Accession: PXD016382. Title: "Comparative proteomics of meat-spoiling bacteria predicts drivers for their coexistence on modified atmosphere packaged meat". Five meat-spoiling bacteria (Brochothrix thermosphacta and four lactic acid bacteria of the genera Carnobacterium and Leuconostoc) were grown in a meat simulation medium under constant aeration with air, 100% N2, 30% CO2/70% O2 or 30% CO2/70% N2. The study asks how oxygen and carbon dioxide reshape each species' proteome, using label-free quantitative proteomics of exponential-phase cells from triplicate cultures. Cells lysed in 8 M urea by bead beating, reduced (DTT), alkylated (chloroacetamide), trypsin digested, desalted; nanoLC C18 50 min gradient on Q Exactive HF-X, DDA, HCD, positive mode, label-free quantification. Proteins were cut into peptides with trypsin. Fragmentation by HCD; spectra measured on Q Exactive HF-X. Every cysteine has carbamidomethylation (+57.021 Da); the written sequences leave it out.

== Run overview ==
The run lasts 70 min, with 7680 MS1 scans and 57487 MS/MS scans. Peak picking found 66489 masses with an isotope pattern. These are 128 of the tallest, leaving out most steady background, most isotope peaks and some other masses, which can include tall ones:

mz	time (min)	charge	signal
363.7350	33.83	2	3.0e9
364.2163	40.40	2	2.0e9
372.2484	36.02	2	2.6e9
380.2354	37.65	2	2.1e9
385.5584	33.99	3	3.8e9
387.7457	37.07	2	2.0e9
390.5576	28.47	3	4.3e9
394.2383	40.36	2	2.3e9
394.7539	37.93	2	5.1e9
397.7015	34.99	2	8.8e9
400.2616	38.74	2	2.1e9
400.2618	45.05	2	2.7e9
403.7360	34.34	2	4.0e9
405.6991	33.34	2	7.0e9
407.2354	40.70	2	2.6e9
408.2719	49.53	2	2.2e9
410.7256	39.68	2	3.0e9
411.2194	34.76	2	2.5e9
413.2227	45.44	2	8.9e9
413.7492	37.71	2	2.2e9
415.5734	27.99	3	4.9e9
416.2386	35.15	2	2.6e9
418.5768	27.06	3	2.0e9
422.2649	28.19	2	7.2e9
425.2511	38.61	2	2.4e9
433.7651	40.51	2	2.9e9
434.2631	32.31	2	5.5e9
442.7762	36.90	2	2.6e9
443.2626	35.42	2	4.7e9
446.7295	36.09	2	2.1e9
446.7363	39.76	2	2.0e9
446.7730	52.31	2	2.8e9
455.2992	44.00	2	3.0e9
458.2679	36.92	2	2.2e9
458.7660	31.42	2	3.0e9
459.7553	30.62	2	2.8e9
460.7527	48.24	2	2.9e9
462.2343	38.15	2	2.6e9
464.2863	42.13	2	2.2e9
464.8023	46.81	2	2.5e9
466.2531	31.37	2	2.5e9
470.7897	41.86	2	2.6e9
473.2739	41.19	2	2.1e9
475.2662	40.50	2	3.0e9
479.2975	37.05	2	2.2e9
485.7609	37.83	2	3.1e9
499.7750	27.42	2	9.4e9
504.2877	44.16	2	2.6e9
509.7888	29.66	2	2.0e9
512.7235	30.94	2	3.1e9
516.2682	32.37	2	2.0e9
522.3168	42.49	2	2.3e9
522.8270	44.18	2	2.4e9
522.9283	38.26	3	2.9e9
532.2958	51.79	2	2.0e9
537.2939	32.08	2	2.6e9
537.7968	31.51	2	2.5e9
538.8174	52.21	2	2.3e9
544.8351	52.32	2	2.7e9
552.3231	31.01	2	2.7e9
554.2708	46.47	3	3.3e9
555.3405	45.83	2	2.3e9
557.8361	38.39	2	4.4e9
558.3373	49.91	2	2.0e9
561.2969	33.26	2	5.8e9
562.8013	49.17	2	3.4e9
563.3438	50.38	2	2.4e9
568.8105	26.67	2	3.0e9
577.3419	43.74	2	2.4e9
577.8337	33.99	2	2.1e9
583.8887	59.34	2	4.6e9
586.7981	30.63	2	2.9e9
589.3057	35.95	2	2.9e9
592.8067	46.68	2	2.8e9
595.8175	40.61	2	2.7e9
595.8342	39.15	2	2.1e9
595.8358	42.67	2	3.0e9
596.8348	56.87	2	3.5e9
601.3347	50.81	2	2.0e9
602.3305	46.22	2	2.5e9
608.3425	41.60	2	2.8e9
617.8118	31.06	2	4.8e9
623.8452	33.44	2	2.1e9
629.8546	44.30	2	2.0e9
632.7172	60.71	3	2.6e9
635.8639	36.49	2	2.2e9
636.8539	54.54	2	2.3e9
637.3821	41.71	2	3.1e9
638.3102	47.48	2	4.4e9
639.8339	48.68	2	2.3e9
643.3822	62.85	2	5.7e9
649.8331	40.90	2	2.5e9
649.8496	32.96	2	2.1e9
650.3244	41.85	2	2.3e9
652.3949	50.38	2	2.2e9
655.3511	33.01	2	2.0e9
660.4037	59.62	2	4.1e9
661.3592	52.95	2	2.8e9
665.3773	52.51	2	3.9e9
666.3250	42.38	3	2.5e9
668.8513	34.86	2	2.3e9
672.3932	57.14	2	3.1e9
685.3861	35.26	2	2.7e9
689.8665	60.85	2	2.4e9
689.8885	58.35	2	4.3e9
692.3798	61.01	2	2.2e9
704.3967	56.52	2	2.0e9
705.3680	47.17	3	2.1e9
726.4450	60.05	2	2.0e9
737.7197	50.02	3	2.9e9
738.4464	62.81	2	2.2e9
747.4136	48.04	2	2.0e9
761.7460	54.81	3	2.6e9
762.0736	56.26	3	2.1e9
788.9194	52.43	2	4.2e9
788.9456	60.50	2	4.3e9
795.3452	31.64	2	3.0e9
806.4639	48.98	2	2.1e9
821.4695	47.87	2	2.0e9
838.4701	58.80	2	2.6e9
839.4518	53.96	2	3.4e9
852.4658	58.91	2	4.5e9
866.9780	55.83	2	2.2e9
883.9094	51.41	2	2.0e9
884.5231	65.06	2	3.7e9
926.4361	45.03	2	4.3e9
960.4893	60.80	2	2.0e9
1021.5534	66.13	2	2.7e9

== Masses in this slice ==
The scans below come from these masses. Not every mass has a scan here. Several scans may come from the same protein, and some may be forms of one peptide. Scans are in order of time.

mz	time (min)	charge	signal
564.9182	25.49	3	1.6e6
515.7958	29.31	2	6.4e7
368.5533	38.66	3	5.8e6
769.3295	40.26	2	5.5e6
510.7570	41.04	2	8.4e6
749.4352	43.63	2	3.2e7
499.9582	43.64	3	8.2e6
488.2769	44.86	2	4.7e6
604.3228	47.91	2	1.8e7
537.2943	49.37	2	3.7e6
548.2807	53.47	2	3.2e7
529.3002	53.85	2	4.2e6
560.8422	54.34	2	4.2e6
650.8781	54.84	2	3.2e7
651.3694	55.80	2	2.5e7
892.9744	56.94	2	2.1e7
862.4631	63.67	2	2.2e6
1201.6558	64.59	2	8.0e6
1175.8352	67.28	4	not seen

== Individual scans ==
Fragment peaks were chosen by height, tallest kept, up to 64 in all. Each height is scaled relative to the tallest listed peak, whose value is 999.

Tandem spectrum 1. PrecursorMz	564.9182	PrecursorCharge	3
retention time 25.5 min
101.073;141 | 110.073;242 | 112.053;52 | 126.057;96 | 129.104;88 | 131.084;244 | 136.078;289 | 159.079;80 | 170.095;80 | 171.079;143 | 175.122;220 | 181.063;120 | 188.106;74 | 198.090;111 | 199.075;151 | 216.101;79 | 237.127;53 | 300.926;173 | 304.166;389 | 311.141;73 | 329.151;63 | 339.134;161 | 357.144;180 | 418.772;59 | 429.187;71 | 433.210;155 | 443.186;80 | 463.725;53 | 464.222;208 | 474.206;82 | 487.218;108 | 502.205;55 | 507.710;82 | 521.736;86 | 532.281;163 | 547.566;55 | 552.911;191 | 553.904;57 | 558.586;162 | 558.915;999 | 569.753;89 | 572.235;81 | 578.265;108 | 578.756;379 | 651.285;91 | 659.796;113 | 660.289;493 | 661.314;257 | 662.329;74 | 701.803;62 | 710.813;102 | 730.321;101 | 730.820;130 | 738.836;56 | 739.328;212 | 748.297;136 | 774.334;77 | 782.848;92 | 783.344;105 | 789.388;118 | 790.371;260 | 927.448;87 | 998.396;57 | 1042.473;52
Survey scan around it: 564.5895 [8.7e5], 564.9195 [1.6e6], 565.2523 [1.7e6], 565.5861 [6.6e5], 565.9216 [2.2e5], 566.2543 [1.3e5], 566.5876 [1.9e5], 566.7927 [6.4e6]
Peak labels: -
Proposed peptide: no peptide assigned

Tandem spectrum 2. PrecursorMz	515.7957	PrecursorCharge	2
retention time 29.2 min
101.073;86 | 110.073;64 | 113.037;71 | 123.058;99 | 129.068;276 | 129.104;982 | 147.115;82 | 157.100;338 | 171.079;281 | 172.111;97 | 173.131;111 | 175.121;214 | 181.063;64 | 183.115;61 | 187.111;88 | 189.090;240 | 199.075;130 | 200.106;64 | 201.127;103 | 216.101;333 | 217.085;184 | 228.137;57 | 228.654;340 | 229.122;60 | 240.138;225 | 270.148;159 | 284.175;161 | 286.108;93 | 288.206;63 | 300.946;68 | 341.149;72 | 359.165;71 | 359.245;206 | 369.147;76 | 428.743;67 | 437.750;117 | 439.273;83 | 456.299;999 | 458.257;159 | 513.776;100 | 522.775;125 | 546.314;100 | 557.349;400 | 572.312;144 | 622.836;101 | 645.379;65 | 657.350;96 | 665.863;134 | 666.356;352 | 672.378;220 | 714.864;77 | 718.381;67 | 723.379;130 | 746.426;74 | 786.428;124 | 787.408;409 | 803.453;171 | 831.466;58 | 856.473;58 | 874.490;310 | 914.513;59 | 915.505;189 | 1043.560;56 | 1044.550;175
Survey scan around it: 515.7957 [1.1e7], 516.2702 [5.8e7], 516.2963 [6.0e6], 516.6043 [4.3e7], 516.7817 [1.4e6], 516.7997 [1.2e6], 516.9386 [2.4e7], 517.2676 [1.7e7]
Peak labels: y1+ +K 147.115, y2+ +H 284.175, y4+ +YV 546.314, y5+ +V 645.379, y6+ +T 746.426, y7+ +G 803.453, y8+ +A 874.490, y8++ 437.750, b2+ +GV 157.100, b3+ +A 228.137, y7-NH3+ 786.428, y8-H2O+ 856.473, y8-H2O++ 428.743, a2+ 129.104, imm H 110.073
Proposed peptide: GVAGTVYVHK [99%]
Protein: Dihydroxyacetone kinase, N-terminal domain (dhaK, A0A2X0QPI5)

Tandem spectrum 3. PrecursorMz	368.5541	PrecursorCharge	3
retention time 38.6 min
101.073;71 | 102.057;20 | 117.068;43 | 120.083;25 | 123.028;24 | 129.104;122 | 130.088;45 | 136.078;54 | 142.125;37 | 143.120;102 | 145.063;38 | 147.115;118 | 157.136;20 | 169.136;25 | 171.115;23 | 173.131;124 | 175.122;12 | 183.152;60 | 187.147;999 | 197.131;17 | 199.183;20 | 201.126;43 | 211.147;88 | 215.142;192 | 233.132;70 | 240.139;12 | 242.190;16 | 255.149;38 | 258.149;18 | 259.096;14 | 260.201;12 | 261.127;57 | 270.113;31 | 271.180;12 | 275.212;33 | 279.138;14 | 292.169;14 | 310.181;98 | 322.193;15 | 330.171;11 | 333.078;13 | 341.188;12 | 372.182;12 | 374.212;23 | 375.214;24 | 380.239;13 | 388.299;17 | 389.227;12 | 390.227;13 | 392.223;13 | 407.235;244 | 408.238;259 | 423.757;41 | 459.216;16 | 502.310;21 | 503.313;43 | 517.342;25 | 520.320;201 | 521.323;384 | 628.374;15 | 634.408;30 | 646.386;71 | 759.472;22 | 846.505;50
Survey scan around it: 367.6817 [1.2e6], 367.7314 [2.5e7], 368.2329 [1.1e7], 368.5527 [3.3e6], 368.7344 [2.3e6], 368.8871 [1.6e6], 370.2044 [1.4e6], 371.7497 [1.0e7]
Peak labels: y1+ +K 147.115, y2+ +K 275.212, y3+ +I 388.299, y4+ +E 517.342, y5+ +E 646.386, y6+ +L 759.472, y6++ 380.239, y7+ +S 846.505, y7++ 423.757, b2+ +SG 145.063, b3+ +L 258.149, y1-H2O+ 129.104, y1-NH3+ 130.088, y5-H2O+ 628.374, b3-H2O+ 240.139, a2+ 117.068, imm E 102.057
Proposed peptide: SGLSLEEIKK [90%]
Protein: Dihydroxyacetone kinase, N-terminal domain (dhaK, A0A2X0QPI5)

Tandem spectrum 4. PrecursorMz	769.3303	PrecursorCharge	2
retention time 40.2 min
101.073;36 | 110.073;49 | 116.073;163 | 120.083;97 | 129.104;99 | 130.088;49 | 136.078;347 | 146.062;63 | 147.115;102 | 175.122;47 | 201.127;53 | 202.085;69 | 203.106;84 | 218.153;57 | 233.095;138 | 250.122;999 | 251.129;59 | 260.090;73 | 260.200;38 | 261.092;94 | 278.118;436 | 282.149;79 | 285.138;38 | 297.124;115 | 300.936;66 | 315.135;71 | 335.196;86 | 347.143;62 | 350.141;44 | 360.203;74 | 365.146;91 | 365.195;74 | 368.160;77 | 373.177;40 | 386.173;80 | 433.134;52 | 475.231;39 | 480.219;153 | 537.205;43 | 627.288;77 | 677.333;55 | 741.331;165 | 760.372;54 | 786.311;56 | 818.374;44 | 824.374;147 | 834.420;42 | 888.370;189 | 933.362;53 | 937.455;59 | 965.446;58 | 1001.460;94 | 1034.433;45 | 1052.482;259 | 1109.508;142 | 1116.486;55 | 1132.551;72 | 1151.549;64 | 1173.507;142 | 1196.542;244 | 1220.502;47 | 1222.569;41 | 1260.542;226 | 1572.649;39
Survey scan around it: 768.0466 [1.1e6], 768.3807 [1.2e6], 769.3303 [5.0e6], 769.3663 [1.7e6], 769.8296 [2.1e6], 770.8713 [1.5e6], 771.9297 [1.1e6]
Peak labels: y1+ +K 147.115, y2+ +A 218.153, y3+ +M[+15.9949] 365.195, y4+ +D 480.219, y5+ +F 627.288, y6+ +N 741.331, y7+ +M[+15.9949] 888.370, y8+ +I 1001.460, y9+ +D 1116.486, y10+ +G 1173.507, y11+ +S 1260.542, b2+ +NY 278.118, b5+ +SGD 537.205, y1-H2O+ 129.104, y1-NH3+ 130.088, y2-NH3+ 201.127, y6-CH4SO+ 677.333, y7-CH4SO+ 824.374, y8-CH4SO+ 937.455, y9-CH4SO+ 1052.482, y10-CH4SO+ 1109.508, y11-CH4SO+ 1196.542, b2-NH3+ 261.092, b3-H2O+ 347.143, a2+ 250.122, int(SGD) 260.090, int(SGDI) 373.177, imm F 120.083, imm Y 136.078
Proposed peptide: NYSGDIM[+15.9949]NFDM[+15.9949]AK [99%]
Protein: Dihydroxyacetone kinase, N-terminal domain (dhaK, A0A2X0QPI5)

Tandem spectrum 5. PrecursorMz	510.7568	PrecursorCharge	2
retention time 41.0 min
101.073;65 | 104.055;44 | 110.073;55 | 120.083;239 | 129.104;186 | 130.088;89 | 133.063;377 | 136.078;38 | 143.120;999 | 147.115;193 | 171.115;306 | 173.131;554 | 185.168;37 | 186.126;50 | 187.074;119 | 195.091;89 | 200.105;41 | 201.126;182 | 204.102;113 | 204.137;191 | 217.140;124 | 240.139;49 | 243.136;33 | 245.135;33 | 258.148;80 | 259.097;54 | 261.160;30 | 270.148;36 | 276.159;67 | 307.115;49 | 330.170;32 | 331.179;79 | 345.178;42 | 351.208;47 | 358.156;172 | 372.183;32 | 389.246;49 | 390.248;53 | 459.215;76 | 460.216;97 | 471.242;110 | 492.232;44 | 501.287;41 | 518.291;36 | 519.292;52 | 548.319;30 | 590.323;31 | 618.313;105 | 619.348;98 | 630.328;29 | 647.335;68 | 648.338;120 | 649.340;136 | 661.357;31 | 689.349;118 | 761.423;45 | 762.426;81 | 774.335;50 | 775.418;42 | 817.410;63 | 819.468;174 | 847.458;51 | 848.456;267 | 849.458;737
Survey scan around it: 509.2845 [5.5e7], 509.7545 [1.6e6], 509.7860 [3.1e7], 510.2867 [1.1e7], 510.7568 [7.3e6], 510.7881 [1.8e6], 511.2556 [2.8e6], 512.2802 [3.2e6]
Peak labels: y1+ +N 133.063, y2+ +A 204.102, b2+ +GH 195.091, b3+ +Y 358.156, b4+ +L 471.242, b5+ +F 618.313, b6+ +A 689.349, b6++ 345.178, b7+ +Q 817.410, y2-NH3+ 187.074, a6+ 661.357, imm Q 101.073, imm H 110.073, imm F 120.083, imm Y 136.078
Proposed peptide: GHYLFAQAN [99%]
Protein: Fatty acid biosynthesis transcriptional regulator (fapR, A0A1D2LRS4)

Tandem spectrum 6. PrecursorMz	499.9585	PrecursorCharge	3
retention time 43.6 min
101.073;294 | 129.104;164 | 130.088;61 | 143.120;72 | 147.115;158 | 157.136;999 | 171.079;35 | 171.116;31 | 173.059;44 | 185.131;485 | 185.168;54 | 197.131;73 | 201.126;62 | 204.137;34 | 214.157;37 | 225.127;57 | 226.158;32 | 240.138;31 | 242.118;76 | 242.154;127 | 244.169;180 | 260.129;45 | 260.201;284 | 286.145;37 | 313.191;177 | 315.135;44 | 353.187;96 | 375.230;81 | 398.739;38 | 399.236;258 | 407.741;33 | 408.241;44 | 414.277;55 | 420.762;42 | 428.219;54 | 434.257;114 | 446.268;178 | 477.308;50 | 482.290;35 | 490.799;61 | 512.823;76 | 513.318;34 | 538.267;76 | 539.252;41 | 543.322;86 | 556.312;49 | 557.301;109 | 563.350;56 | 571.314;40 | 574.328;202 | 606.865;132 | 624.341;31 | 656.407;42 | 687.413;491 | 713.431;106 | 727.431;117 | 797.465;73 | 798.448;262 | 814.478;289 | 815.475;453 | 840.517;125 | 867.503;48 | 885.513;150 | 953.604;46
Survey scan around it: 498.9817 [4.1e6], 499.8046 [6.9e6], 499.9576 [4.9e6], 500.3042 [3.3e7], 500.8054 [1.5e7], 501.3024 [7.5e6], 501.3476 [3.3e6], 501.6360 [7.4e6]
Peak labels: y1+ +K 147.115, y2+ +G 204.137, y7+ 727.431, y8+ +I 840.517, y8++ 420.762, y9+ +I 953.604, y9++ 477.308, y10++ +A 512.823, y11++ +T 563.350, y12++ +S 606.865, b2+ +DG 173.059, b3+ +L 286.145, y1-H2O+ 129.104, y1-NH3+ 130.088
Proposed peptide: DGLSTAIIGRPNVGK [90%]
Protein: tRNA modification GTPase MnmE (mnmE, A0A1D2M074)
Another precursor seems to contribute: ALQLQADLK (2+), giving b2+ 185.131, y2+ 260.201, b3+ 313.191, y3+ 375.230, y4+ 446.268, y5+ 574.328, y6+ 687.413, y7+ 815.475

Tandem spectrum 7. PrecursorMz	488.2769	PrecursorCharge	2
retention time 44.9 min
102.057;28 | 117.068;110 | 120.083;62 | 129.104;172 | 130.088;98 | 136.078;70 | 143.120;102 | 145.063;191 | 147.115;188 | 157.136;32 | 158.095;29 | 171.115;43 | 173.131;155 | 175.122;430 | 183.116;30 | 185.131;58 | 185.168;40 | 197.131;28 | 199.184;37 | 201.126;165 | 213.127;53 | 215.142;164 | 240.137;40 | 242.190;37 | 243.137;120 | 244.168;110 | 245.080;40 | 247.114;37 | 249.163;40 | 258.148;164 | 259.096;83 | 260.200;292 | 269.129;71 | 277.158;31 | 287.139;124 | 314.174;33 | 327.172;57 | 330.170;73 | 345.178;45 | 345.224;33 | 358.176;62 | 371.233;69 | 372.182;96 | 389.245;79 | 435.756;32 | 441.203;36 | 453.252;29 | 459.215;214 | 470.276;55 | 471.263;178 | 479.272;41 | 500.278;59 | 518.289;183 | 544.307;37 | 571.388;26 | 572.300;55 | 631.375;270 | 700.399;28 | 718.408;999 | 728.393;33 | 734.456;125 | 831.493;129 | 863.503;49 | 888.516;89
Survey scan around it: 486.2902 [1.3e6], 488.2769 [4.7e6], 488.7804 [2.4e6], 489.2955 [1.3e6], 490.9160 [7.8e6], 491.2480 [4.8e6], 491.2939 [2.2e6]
Against scan 3, the neutral mass is about 128.10 Da lighter. Recurring here: that scan's b2+, b3+ and y1+. Moved by the same mass: scan 3's y3+ to 260.200 (y2+ here), y4+ to 389.245 (y3+ here), y5+ to 518.289 (y4+ here), y6+ to 631.375 (y5+ here), y7+ to 718.408 (y6+ here).
Peak labels: y1+ +K 147.115, y2+ +I 260.200, y3+ +E 389.245, y4+ +E 518.289, y5+ +L 631.375, y6+ +S 718.408, y7+ +L 831.493, y8+ +G 888.516, b2+ +SG 145.063, b3+ +L 258.148, b4+ +S 345.178, y1-H2O+ 129.104, y1-NH3+ 130.088, y2-H2O+ 242.190, y3-H2O+ 371.233, y4-H2O+ 500.278, y6-H2O+ 700.399, y8-H2O++ 435.756, b3-H2O+ 240.137, b4-H2O+ 327.172, a2+ 117.068, p-H2O++ 479.272, int(GL-CO) 143.120, int(GL) 171.115, int(LS-CO) 173.131, int(LS-H2O) 183.116, int(LS) 201.126, int(LE-CO) 215.142, int(LE) 243.137, int(EE) 259.096, int(SLE) 330.170, int(LEE) 372.182, int(SLEE) 459.215, imm E 102.057
Proposed peptide: SGLSLEEIK [99%]
Protein: Dihydroxyacetone kinase, N-terminal domain (dhaK, A0A2X0QPI5)

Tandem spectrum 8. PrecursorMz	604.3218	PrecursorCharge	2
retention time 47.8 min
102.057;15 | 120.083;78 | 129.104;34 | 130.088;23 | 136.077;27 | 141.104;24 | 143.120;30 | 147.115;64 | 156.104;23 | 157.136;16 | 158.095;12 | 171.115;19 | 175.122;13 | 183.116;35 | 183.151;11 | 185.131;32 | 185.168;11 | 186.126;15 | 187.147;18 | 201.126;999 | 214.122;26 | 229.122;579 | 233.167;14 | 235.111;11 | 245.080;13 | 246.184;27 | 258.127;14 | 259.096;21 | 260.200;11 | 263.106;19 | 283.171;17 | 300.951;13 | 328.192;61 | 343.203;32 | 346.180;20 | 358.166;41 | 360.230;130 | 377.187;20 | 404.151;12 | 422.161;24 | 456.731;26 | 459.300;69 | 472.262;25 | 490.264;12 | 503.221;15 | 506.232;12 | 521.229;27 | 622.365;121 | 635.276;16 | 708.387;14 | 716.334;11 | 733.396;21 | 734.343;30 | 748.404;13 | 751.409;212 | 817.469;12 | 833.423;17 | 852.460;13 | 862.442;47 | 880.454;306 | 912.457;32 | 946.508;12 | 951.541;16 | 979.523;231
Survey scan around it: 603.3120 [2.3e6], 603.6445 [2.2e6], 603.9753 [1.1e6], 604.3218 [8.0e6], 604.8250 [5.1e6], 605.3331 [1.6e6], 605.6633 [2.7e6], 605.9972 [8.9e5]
Peak labels: y1+ +K 147.115, y2+ +V 246.184, y3+ +N 360.230, y4+ +V 459.300, y5+ +Y 622.365, y6+ +E 751.409, y7+ +E 880.454, y8+ +V 979.523, y8++ 490.264, b2+ +DI 229.122, b3+ +V 328.192, y1-H2O+ 129.104, y1-NH3+ 130.088, y3-NH3+ 343.203, y6-H2O+ 733.396, y7-H2O+ 862.442, a2+ 201.126, int(VN-CO) 186.126, int(VN) 214.122, int(EE) 259.096, int(VEE) 358.166, int(YVN) 377.187, int(EEY-H2O) 404.151, int(EEY) 422.161, int(EYVN) 506.232, int(VEEY) 521.229, imm E 102.057, imm Y 136.077
Proposed peptide: DIVEEYVNVK [99%]
Protein: tRNA modification GTPase MnmE (mnmE, A0A1D2M074)

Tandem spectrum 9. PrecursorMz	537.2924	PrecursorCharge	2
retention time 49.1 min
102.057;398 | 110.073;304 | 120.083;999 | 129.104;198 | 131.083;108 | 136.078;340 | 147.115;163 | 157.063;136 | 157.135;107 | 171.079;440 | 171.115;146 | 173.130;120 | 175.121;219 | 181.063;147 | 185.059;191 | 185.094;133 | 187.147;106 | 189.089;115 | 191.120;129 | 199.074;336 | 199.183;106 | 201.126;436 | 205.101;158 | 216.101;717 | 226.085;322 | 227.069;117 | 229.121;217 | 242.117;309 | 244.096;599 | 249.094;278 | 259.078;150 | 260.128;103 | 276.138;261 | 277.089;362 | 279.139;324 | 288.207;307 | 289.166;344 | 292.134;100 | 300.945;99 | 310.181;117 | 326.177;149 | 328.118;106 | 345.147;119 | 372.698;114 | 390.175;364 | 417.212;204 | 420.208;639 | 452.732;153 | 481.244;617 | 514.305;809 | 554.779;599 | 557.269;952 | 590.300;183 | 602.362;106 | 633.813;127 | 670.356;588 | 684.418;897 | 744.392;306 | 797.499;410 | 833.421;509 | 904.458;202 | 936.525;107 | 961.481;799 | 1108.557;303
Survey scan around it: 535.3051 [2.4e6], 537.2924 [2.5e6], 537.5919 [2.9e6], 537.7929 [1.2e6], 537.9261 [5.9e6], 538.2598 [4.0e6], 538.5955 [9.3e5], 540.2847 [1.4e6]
Peak labels: y1+ +R 175.121, y2+ +L 288.207, y4+ +PE 514.305, y6+ +GI 684.418, y7+ +I 797.499, b2+ +M[+15.9949]E 277.089, b3+ +I 390.175, b2-H2O+ 259.078, b3-CH4SO+ 326.177, a2+ 249.094, imm E 102.057
Proposed peptide: M[+15.9949]EIGIPELR [90%]
Protein: Fatty acid biosynthesis transcriptional regulator (fapR, A0A1D2LRS4)
Another precursor seems to contribute: NETSAFGAYLHMGGR (3+), giving b2+ 244.096, y3+ 289.166, b3+ 345.147, y4+ 420.208, y5+ 557.269, y6+ 670.356, y7+ 833.421, y8+ 904.458, y9+ 961.481, y10+ 1108.557

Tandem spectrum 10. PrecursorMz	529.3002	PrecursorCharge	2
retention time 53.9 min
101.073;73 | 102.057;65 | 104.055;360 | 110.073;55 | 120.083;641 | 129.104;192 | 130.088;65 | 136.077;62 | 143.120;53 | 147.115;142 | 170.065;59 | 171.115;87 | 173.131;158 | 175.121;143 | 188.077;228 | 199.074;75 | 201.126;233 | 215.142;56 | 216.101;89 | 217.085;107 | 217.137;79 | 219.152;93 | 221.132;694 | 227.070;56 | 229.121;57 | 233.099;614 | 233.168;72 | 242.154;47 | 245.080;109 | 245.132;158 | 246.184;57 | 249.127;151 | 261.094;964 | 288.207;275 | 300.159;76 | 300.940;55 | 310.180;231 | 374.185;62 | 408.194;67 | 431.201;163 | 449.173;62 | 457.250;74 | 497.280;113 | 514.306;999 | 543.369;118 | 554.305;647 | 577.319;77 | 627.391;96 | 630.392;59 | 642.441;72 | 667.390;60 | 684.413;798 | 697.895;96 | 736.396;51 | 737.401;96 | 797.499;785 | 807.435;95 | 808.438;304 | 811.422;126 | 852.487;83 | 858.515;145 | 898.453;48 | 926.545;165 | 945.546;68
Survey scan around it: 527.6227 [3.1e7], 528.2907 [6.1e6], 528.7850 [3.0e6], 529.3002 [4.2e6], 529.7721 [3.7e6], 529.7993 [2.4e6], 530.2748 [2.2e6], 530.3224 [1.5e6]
Compared with scan 9, the neutral mass is about 15.98 Da lighter. Shared peaks include scan 9's y1+, y2+, y4+, y6+ and y7+.
Peak labels: y1+ +R 175.121, y2+ +L 288.207, y4+ +PE 514.306, y5+ +I 627.391, y6+ +G 684.413, y7+ +I 797.499, y8+ +E 926.545, b2+ +ME 261.094, b4+ +IG 431.201, y4-NH3+ 497.280, y6-NH3+ 667.390, a2+ 233.099, int(IG-CO) 143.120, int(IG) 171.115, int(EIG) 300.159, imm E 102.057, imm M 104.055
Proposed peptide: MEIGIPELR [90%]
Protein: Fatty acid biosynthesis transcriptional regulator (fapR, A0A1D2LRS4)
Another precursor seems to contribute: LSSEVAAILR (2+), giving b2+ 201.126, y5+ 543.369, y6+ 642.441, y8+ 858.515, y9+ 945.546

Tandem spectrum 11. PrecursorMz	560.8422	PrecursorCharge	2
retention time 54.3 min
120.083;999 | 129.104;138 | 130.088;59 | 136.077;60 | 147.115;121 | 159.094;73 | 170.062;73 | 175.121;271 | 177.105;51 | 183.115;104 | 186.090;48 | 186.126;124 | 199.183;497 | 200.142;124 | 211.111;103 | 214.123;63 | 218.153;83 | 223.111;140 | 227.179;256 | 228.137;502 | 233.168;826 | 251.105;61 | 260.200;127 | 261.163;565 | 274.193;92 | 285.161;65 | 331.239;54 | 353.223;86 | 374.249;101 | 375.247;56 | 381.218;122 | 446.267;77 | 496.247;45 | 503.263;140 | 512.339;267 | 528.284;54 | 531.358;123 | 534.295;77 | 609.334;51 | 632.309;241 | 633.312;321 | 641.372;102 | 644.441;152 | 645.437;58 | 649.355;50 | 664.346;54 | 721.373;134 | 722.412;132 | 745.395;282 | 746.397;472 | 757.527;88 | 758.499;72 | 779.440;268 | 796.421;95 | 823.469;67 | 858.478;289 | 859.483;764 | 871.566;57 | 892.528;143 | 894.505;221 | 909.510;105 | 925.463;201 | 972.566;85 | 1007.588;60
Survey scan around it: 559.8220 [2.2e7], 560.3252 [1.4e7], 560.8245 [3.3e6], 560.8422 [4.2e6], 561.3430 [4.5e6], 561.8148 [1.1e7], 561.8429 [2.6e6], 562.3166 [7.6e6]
Peak labels: y1+ +K 147.115, y2+ +A 218.153, y3+ +Y 381.218, y4+ +D 496.247, y5+ +I 609.334, y6+ +L 722.412, y7+ +T 823.469, y8+ +A 894.505, y9+ +L 1007.588, b2+ +LL 227.179, y1-H2O+ 129.104, y1-NH3+ 130.088, y2-H2O+ 200.142, a2+ 199.183, imm Y 136.077
Proposed peptide: LLATLIDYAK [99%]
Protein: GNAT family N-acetyltransferase (BTBSAS_180018, A0A1D2LCM7)
Another precursor seems to contribute: FLLLENVDR (2+), giving y1+ 175.121, b2+ 261.163, b3+ 374.249, y4+ 503.263, y5+ 632.309, y6+ 745.395, y7+ 858.478

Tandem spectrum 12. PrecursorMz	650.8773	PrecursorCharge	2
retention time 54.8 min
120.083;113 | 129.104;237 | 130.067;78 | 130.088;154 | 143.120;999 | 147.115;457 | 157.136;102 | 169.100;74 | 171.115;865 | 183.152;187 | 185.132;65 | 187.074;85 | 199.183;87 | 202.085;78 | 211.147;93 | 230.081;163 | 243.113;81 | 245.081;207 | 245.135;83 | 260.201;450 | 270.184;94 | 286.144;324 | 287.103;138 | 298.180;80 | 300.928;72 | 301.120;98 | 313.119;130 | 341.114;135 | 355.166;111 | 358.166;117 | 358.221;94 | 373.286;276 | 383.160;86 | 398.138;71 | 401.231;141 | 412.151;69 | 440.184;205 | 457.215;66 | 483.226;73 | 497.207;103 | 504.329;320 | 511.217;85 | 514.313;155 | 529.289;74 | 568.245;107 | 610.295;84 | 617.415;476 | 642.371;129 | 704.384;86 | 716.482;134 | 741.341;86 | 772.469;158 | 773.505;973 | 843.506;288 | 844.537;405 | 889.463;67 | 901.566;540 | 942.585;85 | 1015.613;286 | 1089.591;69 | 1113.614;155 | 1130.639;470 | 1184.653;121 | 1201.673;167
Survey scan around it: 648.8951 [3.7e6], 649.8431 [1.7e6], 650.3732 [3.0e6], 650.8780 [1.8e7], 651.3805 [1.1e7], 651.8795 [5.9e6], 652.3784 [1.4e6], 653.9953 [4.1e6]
Peak labels: y1+ +K 147.115, y2+ +I 260.201, y3+ +I 373.286, y4+ +M 504.329, y5+ +L 617.415, y6+ +V 716.482, y7+ +G 773.505, y8+ +A 844.537, y9+ +G 901.566, y10+ +N 1015.613, y11+ +D 1130.639, y12+ +A 1201.673, b2+ +VA 171.115, b3+ +D 286.144, b5+ +NG 457.215, y1-H2O+ 129.104, y1-NH3+ 130.088, y11-NH3+ 1113.614, y12-NH3+ 1184.653, b4-NH3+ 383.160, b5-NH3+ 440.184, b6-NH3+ 511.217, b7-NH3+ 568.245, a2+ 143.120, int(AD) 187.074, int(DN-CO) 202.085, int(DN) 230.081, int(NGA) 243.113, int(LM) 245.135, int(GVL) 270.184, int(DNG) 287.103, int(ADN) 301.120, int(LMI) 358.221, int(GVLM) 401.231
Proposed peptide: VADNGAGVLMIIK [99%]
Protein: Dihydroxyacetone kinase, N-terminal domain (dhaK, A0A2X0QPI5)

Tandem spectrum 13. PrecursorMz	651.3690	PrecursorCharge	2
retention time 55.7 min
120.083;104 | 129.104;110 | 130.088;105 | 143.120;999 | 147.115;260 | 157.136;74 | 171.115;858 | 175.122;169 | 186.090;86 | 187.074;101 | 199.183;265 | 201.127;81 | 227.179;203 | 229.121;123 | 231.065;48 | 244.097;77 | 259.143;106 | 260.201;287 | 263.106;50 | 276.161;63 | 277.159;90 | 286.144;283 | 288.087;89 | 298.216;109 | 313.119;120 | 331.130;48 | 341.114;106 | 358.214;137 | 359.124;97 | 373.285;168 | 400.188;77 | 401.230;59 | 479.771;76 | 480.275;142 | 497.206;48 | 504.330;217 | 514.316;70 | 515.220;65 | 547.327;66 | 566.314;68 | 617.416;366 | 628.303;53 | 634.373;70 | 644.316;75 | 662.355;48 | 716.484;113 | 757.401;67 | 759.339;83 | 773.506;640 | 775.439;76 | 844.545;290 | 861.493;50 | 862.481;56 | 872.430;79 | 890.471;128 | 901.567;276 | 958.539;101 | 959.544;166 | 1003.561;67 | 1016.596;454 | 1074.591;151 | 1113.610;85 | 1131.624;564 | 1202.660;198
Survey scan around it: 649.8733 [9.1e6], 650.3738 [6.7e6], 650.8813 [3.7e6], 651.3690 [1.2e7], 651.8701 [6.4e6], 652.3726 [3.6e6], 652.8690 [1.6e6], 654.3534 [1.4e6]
Against scan 12, the neutral mass is about 0.98 Da heavier. The peaks in common include scan 12's y2+, y3+, y4+, y5+, y6+, y7+, y8+ and y9+. Shifted by that mass: scan 12's y10+ to 1016.596, y11+ to 1131.624, y12+ to 1202.660.
Peak labels: y1+ +K 147.115, y2+ +I 260.201, y3+ +I 373.285, y4+ +M 504.330, y5+ +L 617.416, y6+ +V 716.484, y7+ +G 773.506, y8+ +A 844.545, y9+ +G 901.567, y10+ +N[+0.9840] 1016.596, y11+ +D 1131.624, y11++ 566.314, y12+ +A 1202.660, b2+ +VA 171.115, b3+ +D 286.144, y1-H2O+ 129.104, y1-NH3+ 130.088, y11-H2O+ 1113.610, a2+ 143.120, int(GAG) 186.090, int(AD) 187.074, int(II-CO) 199.183, int(II) 227.179, int(DN[+0.9840]) 231.065, int(N[+0.9840]GA) 244.097, int(DN[+0.9840]G) 288.087, int(ADN[+0.9840]G) 359.124, int(GVLM) 401.230
Proposed peptide: VADN[+0.9840]GAGVLMIIK [99%]
Protein: Dihydroxyacetone kinase, N-terminal domain (dhaK, A0A2X0QPI5)

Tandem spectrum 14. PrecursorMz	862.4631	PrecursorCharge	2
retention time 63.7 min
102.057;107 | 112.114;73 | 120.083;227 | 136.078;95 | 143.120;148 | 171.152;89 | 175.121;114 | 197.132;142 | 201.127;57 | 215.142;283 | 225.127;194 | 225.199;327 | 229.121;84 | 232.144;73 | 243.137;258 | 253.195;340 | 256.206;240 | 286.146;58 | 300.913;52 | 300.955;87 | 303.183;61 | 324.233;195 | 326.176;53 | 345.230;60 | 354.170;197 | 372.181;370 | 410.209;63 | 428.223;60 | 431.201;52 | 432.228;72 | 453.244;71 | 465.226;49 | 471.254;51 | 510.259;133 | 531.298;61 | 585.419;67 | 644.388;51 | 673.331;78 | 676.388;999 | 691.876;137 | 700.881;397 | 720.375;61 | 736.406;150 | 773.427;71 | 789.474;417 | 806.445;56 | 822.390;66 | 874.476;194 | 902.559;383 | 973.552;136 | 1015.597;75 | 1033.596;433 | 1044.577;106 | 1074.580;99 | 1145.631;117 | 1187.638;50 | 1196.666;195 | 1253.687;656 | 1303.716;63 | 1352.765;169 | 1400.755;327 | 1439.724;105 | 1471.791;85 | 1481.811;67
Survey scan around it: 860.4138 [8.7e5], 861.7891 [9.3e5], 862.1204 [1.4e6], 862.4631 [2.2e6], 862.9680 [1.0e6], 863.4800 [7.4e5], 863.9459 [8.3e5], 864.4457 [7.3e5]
Peak labels: y1+ +R 175.121, y2+ +G 232.144, y3+ +I 345.230, y6+ +PAY 676.388, y7+ +L 789.474, y8+ +L 902.559, y9+ +M 1033.596, y10+ +Y 1196.666, y11+ +G 1253.687, y12+ +V 1352.765, y13+ +E 1481.811, b2+ +EI 243.137, b3+ +E 372.181, b4+ +V 471.254, b7+ +GYM 822.390, b2-H2O+ 225.127, b3-H2O+ 354.170, b4-H2O+ 453.244, b5-H2O+ 510.259, b6-H2O+ 673.331, a1+ 102.057, a2+ 215.142, int(EV-CO) 201.127, int(EV) 229.121, int(EVG) 286.146, int(LLP) 324.233, int(GYML) 465.226, imm Y 136.078
Proposed peptide: EIEVGYMLLPAYIGR [90%]
Protein: GNAT family N-acetyltransferase (BTBSAS_180018, A0A1D2LCM7)

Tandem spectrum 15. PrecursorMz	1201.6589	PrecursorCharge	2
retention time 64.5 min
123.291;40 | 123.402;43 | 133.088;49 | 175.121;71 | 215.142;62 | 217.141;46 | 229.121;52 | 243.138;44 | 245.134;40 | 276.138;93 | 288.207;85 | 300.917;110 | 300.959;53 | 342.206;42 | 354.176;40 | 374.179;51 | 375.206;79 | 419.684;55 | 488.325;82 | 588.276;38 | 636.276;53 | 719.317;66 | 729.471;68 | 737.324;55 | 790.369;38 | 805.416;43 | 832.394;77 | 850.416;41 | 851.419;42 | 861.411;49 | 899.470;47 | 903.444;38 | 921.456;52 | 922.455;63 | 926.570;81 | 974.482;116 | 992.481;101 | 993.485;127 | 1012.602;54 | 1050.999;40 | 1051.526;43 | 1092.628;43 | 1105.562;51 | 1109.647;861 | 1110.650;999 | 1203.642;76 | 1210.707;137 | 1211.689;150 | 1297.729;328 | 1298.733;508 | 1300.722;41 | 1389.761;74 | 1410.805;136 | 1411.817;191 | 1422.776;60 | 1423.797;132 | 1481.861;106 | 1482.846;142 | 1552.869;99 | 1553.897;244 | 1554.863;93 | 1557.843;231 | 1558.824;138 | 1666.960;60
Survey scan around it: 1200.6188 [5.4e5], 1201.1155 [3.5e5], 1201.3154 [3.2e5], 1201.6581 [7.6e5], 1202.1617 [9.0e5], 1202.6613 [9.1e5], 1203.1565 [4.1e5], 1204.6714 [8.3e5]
Peak labels: y1+ +R 175.121, y2+ +I 288.207, y4+ +SI 488.325, y7+ +GAI 729.471, y10+ +PGE 1012.602, y11+ +P 1109.647, y12+ +T 1210.707, y13+ +S 1297.729, y14+ +I 1410.805, y15+ +A 1481.861, y16+ +A 1552.869, b2+ +ML 245.134, b3+ +E 374.179, b5+ +FD 636.276, b6+ +T 737.324, b7+ +I 850.416, b8+ +A 921.456, b9+ +A 992.481, b10+ +I 1105.562, y11-NH3+ 1092.628, b6-H2O+ 719.317, b7-H2O+ 832.394, b8-H2O+ 903.444, b9-H2O+ 974.482, a2+ 217.141, b7+ 13C 851.419, b9+ 13C 993.485, y11+ 13C 1110.650, y13+ 13C 1298.733, y14+ 13C 1411.817
Proposed peptide: MLEFDTIAAISTPPGEGAISIIR [99%]
Protein: tRNA modification GTPase MnmE (mnmE, A0A1D2M074)

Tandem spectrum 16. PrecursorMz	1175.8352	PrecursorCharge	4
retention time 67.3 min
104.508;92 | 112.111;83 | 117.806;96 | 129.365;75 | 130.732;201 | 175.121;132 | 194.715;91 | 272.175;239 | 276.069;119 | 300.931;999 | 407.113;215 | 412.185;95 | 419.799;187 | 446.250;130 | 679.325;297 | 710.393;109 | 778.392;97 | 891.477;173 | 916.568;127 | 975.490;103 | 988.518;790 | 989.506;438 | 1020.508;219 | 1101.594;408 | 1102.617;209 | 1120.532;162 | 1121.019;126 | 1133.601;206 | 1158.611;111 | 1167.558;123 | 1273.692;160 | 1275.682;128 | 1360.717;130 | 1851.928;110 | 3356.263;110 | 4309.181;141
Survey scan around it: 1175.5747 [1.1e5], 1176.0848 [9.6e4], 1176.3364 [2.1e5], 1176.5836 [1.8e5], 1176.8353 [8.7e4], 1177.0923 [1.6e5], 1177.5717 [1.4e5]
Peak labels: -
Proposed peptide: none found

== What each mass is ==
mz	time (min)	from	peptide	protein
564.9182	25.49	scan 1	no label	-
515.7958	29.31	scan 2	GVAGTVYVHK	dhaK
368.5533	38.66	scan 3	SGLSLEEIKK	dhaK
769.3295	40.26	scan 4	NYSGDIM[+15.9949]NFDM[+15.9949]AK	dhaK
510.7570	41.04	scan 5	GHYLFAQAN	fapR
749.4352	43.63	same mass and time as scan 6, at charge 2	DGLSTAIIGRPNVGK	mnmE
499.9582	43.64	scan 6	DGLSTAIIGRPNVGK	mnmE
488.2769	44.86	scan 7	SGLSLEEIK	dhaK
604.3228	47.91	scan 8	DIVEEYVNVK	mnmE
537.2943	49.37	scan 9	M[+15.9949]EIGIPELR	fapR
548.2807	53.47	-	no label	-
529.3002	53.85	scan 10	MEIGIPELR	fapR
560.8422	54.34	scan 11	LLATLIDYAK	GNAT family N-acetyltransferase (A0A1D2LCM7)
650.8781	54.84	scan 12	VADNGAGVLMIIK	dhaK
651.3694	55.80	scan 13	VADN[+0.9840]GAGVLMIIK	dhaK
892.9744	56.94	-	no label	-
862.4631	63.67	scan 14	EIEVGYMLLPAYIGR	GNAT family N-acetyltransferase (A0A1D2LCM7)
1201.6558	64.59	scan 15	MLEFDTIAAISTPPGEGAISIIR	mnmE
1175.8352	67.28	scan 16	no label	-

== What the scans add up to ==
- Scans 2, 3, 4, 7, 12 and 13: 5 peptides of Dihydroxyacetone kinase, N-terminal domain (dhaK, A0A2X0QPI5). These scans cover residues 92-117, 149-158 and 166-175 of its 329 residues.
- Scans 5, 9 and 10: 2 peptides of Fatty acid biosynthesis transcriptional regulator (fapR, A0A1D2LRS4). These scans cover residues 44-52 and 108-116 of its 191 residues.
- Scans 6, 8 and 15: 3 peptides of tRNA modification GTPase MnmE (mnmE, A0A1D2M074). These scans cover residues 1-23, 222-236 and 260-269 of its 461 residues.
- Scans 11 and 14: 2 peptides of GNAT family N-acetyltransferase (BTBSAS_180018, A0A1D2LCM7). These scans cover residues 77-91 and 97-106 of its 154 residues.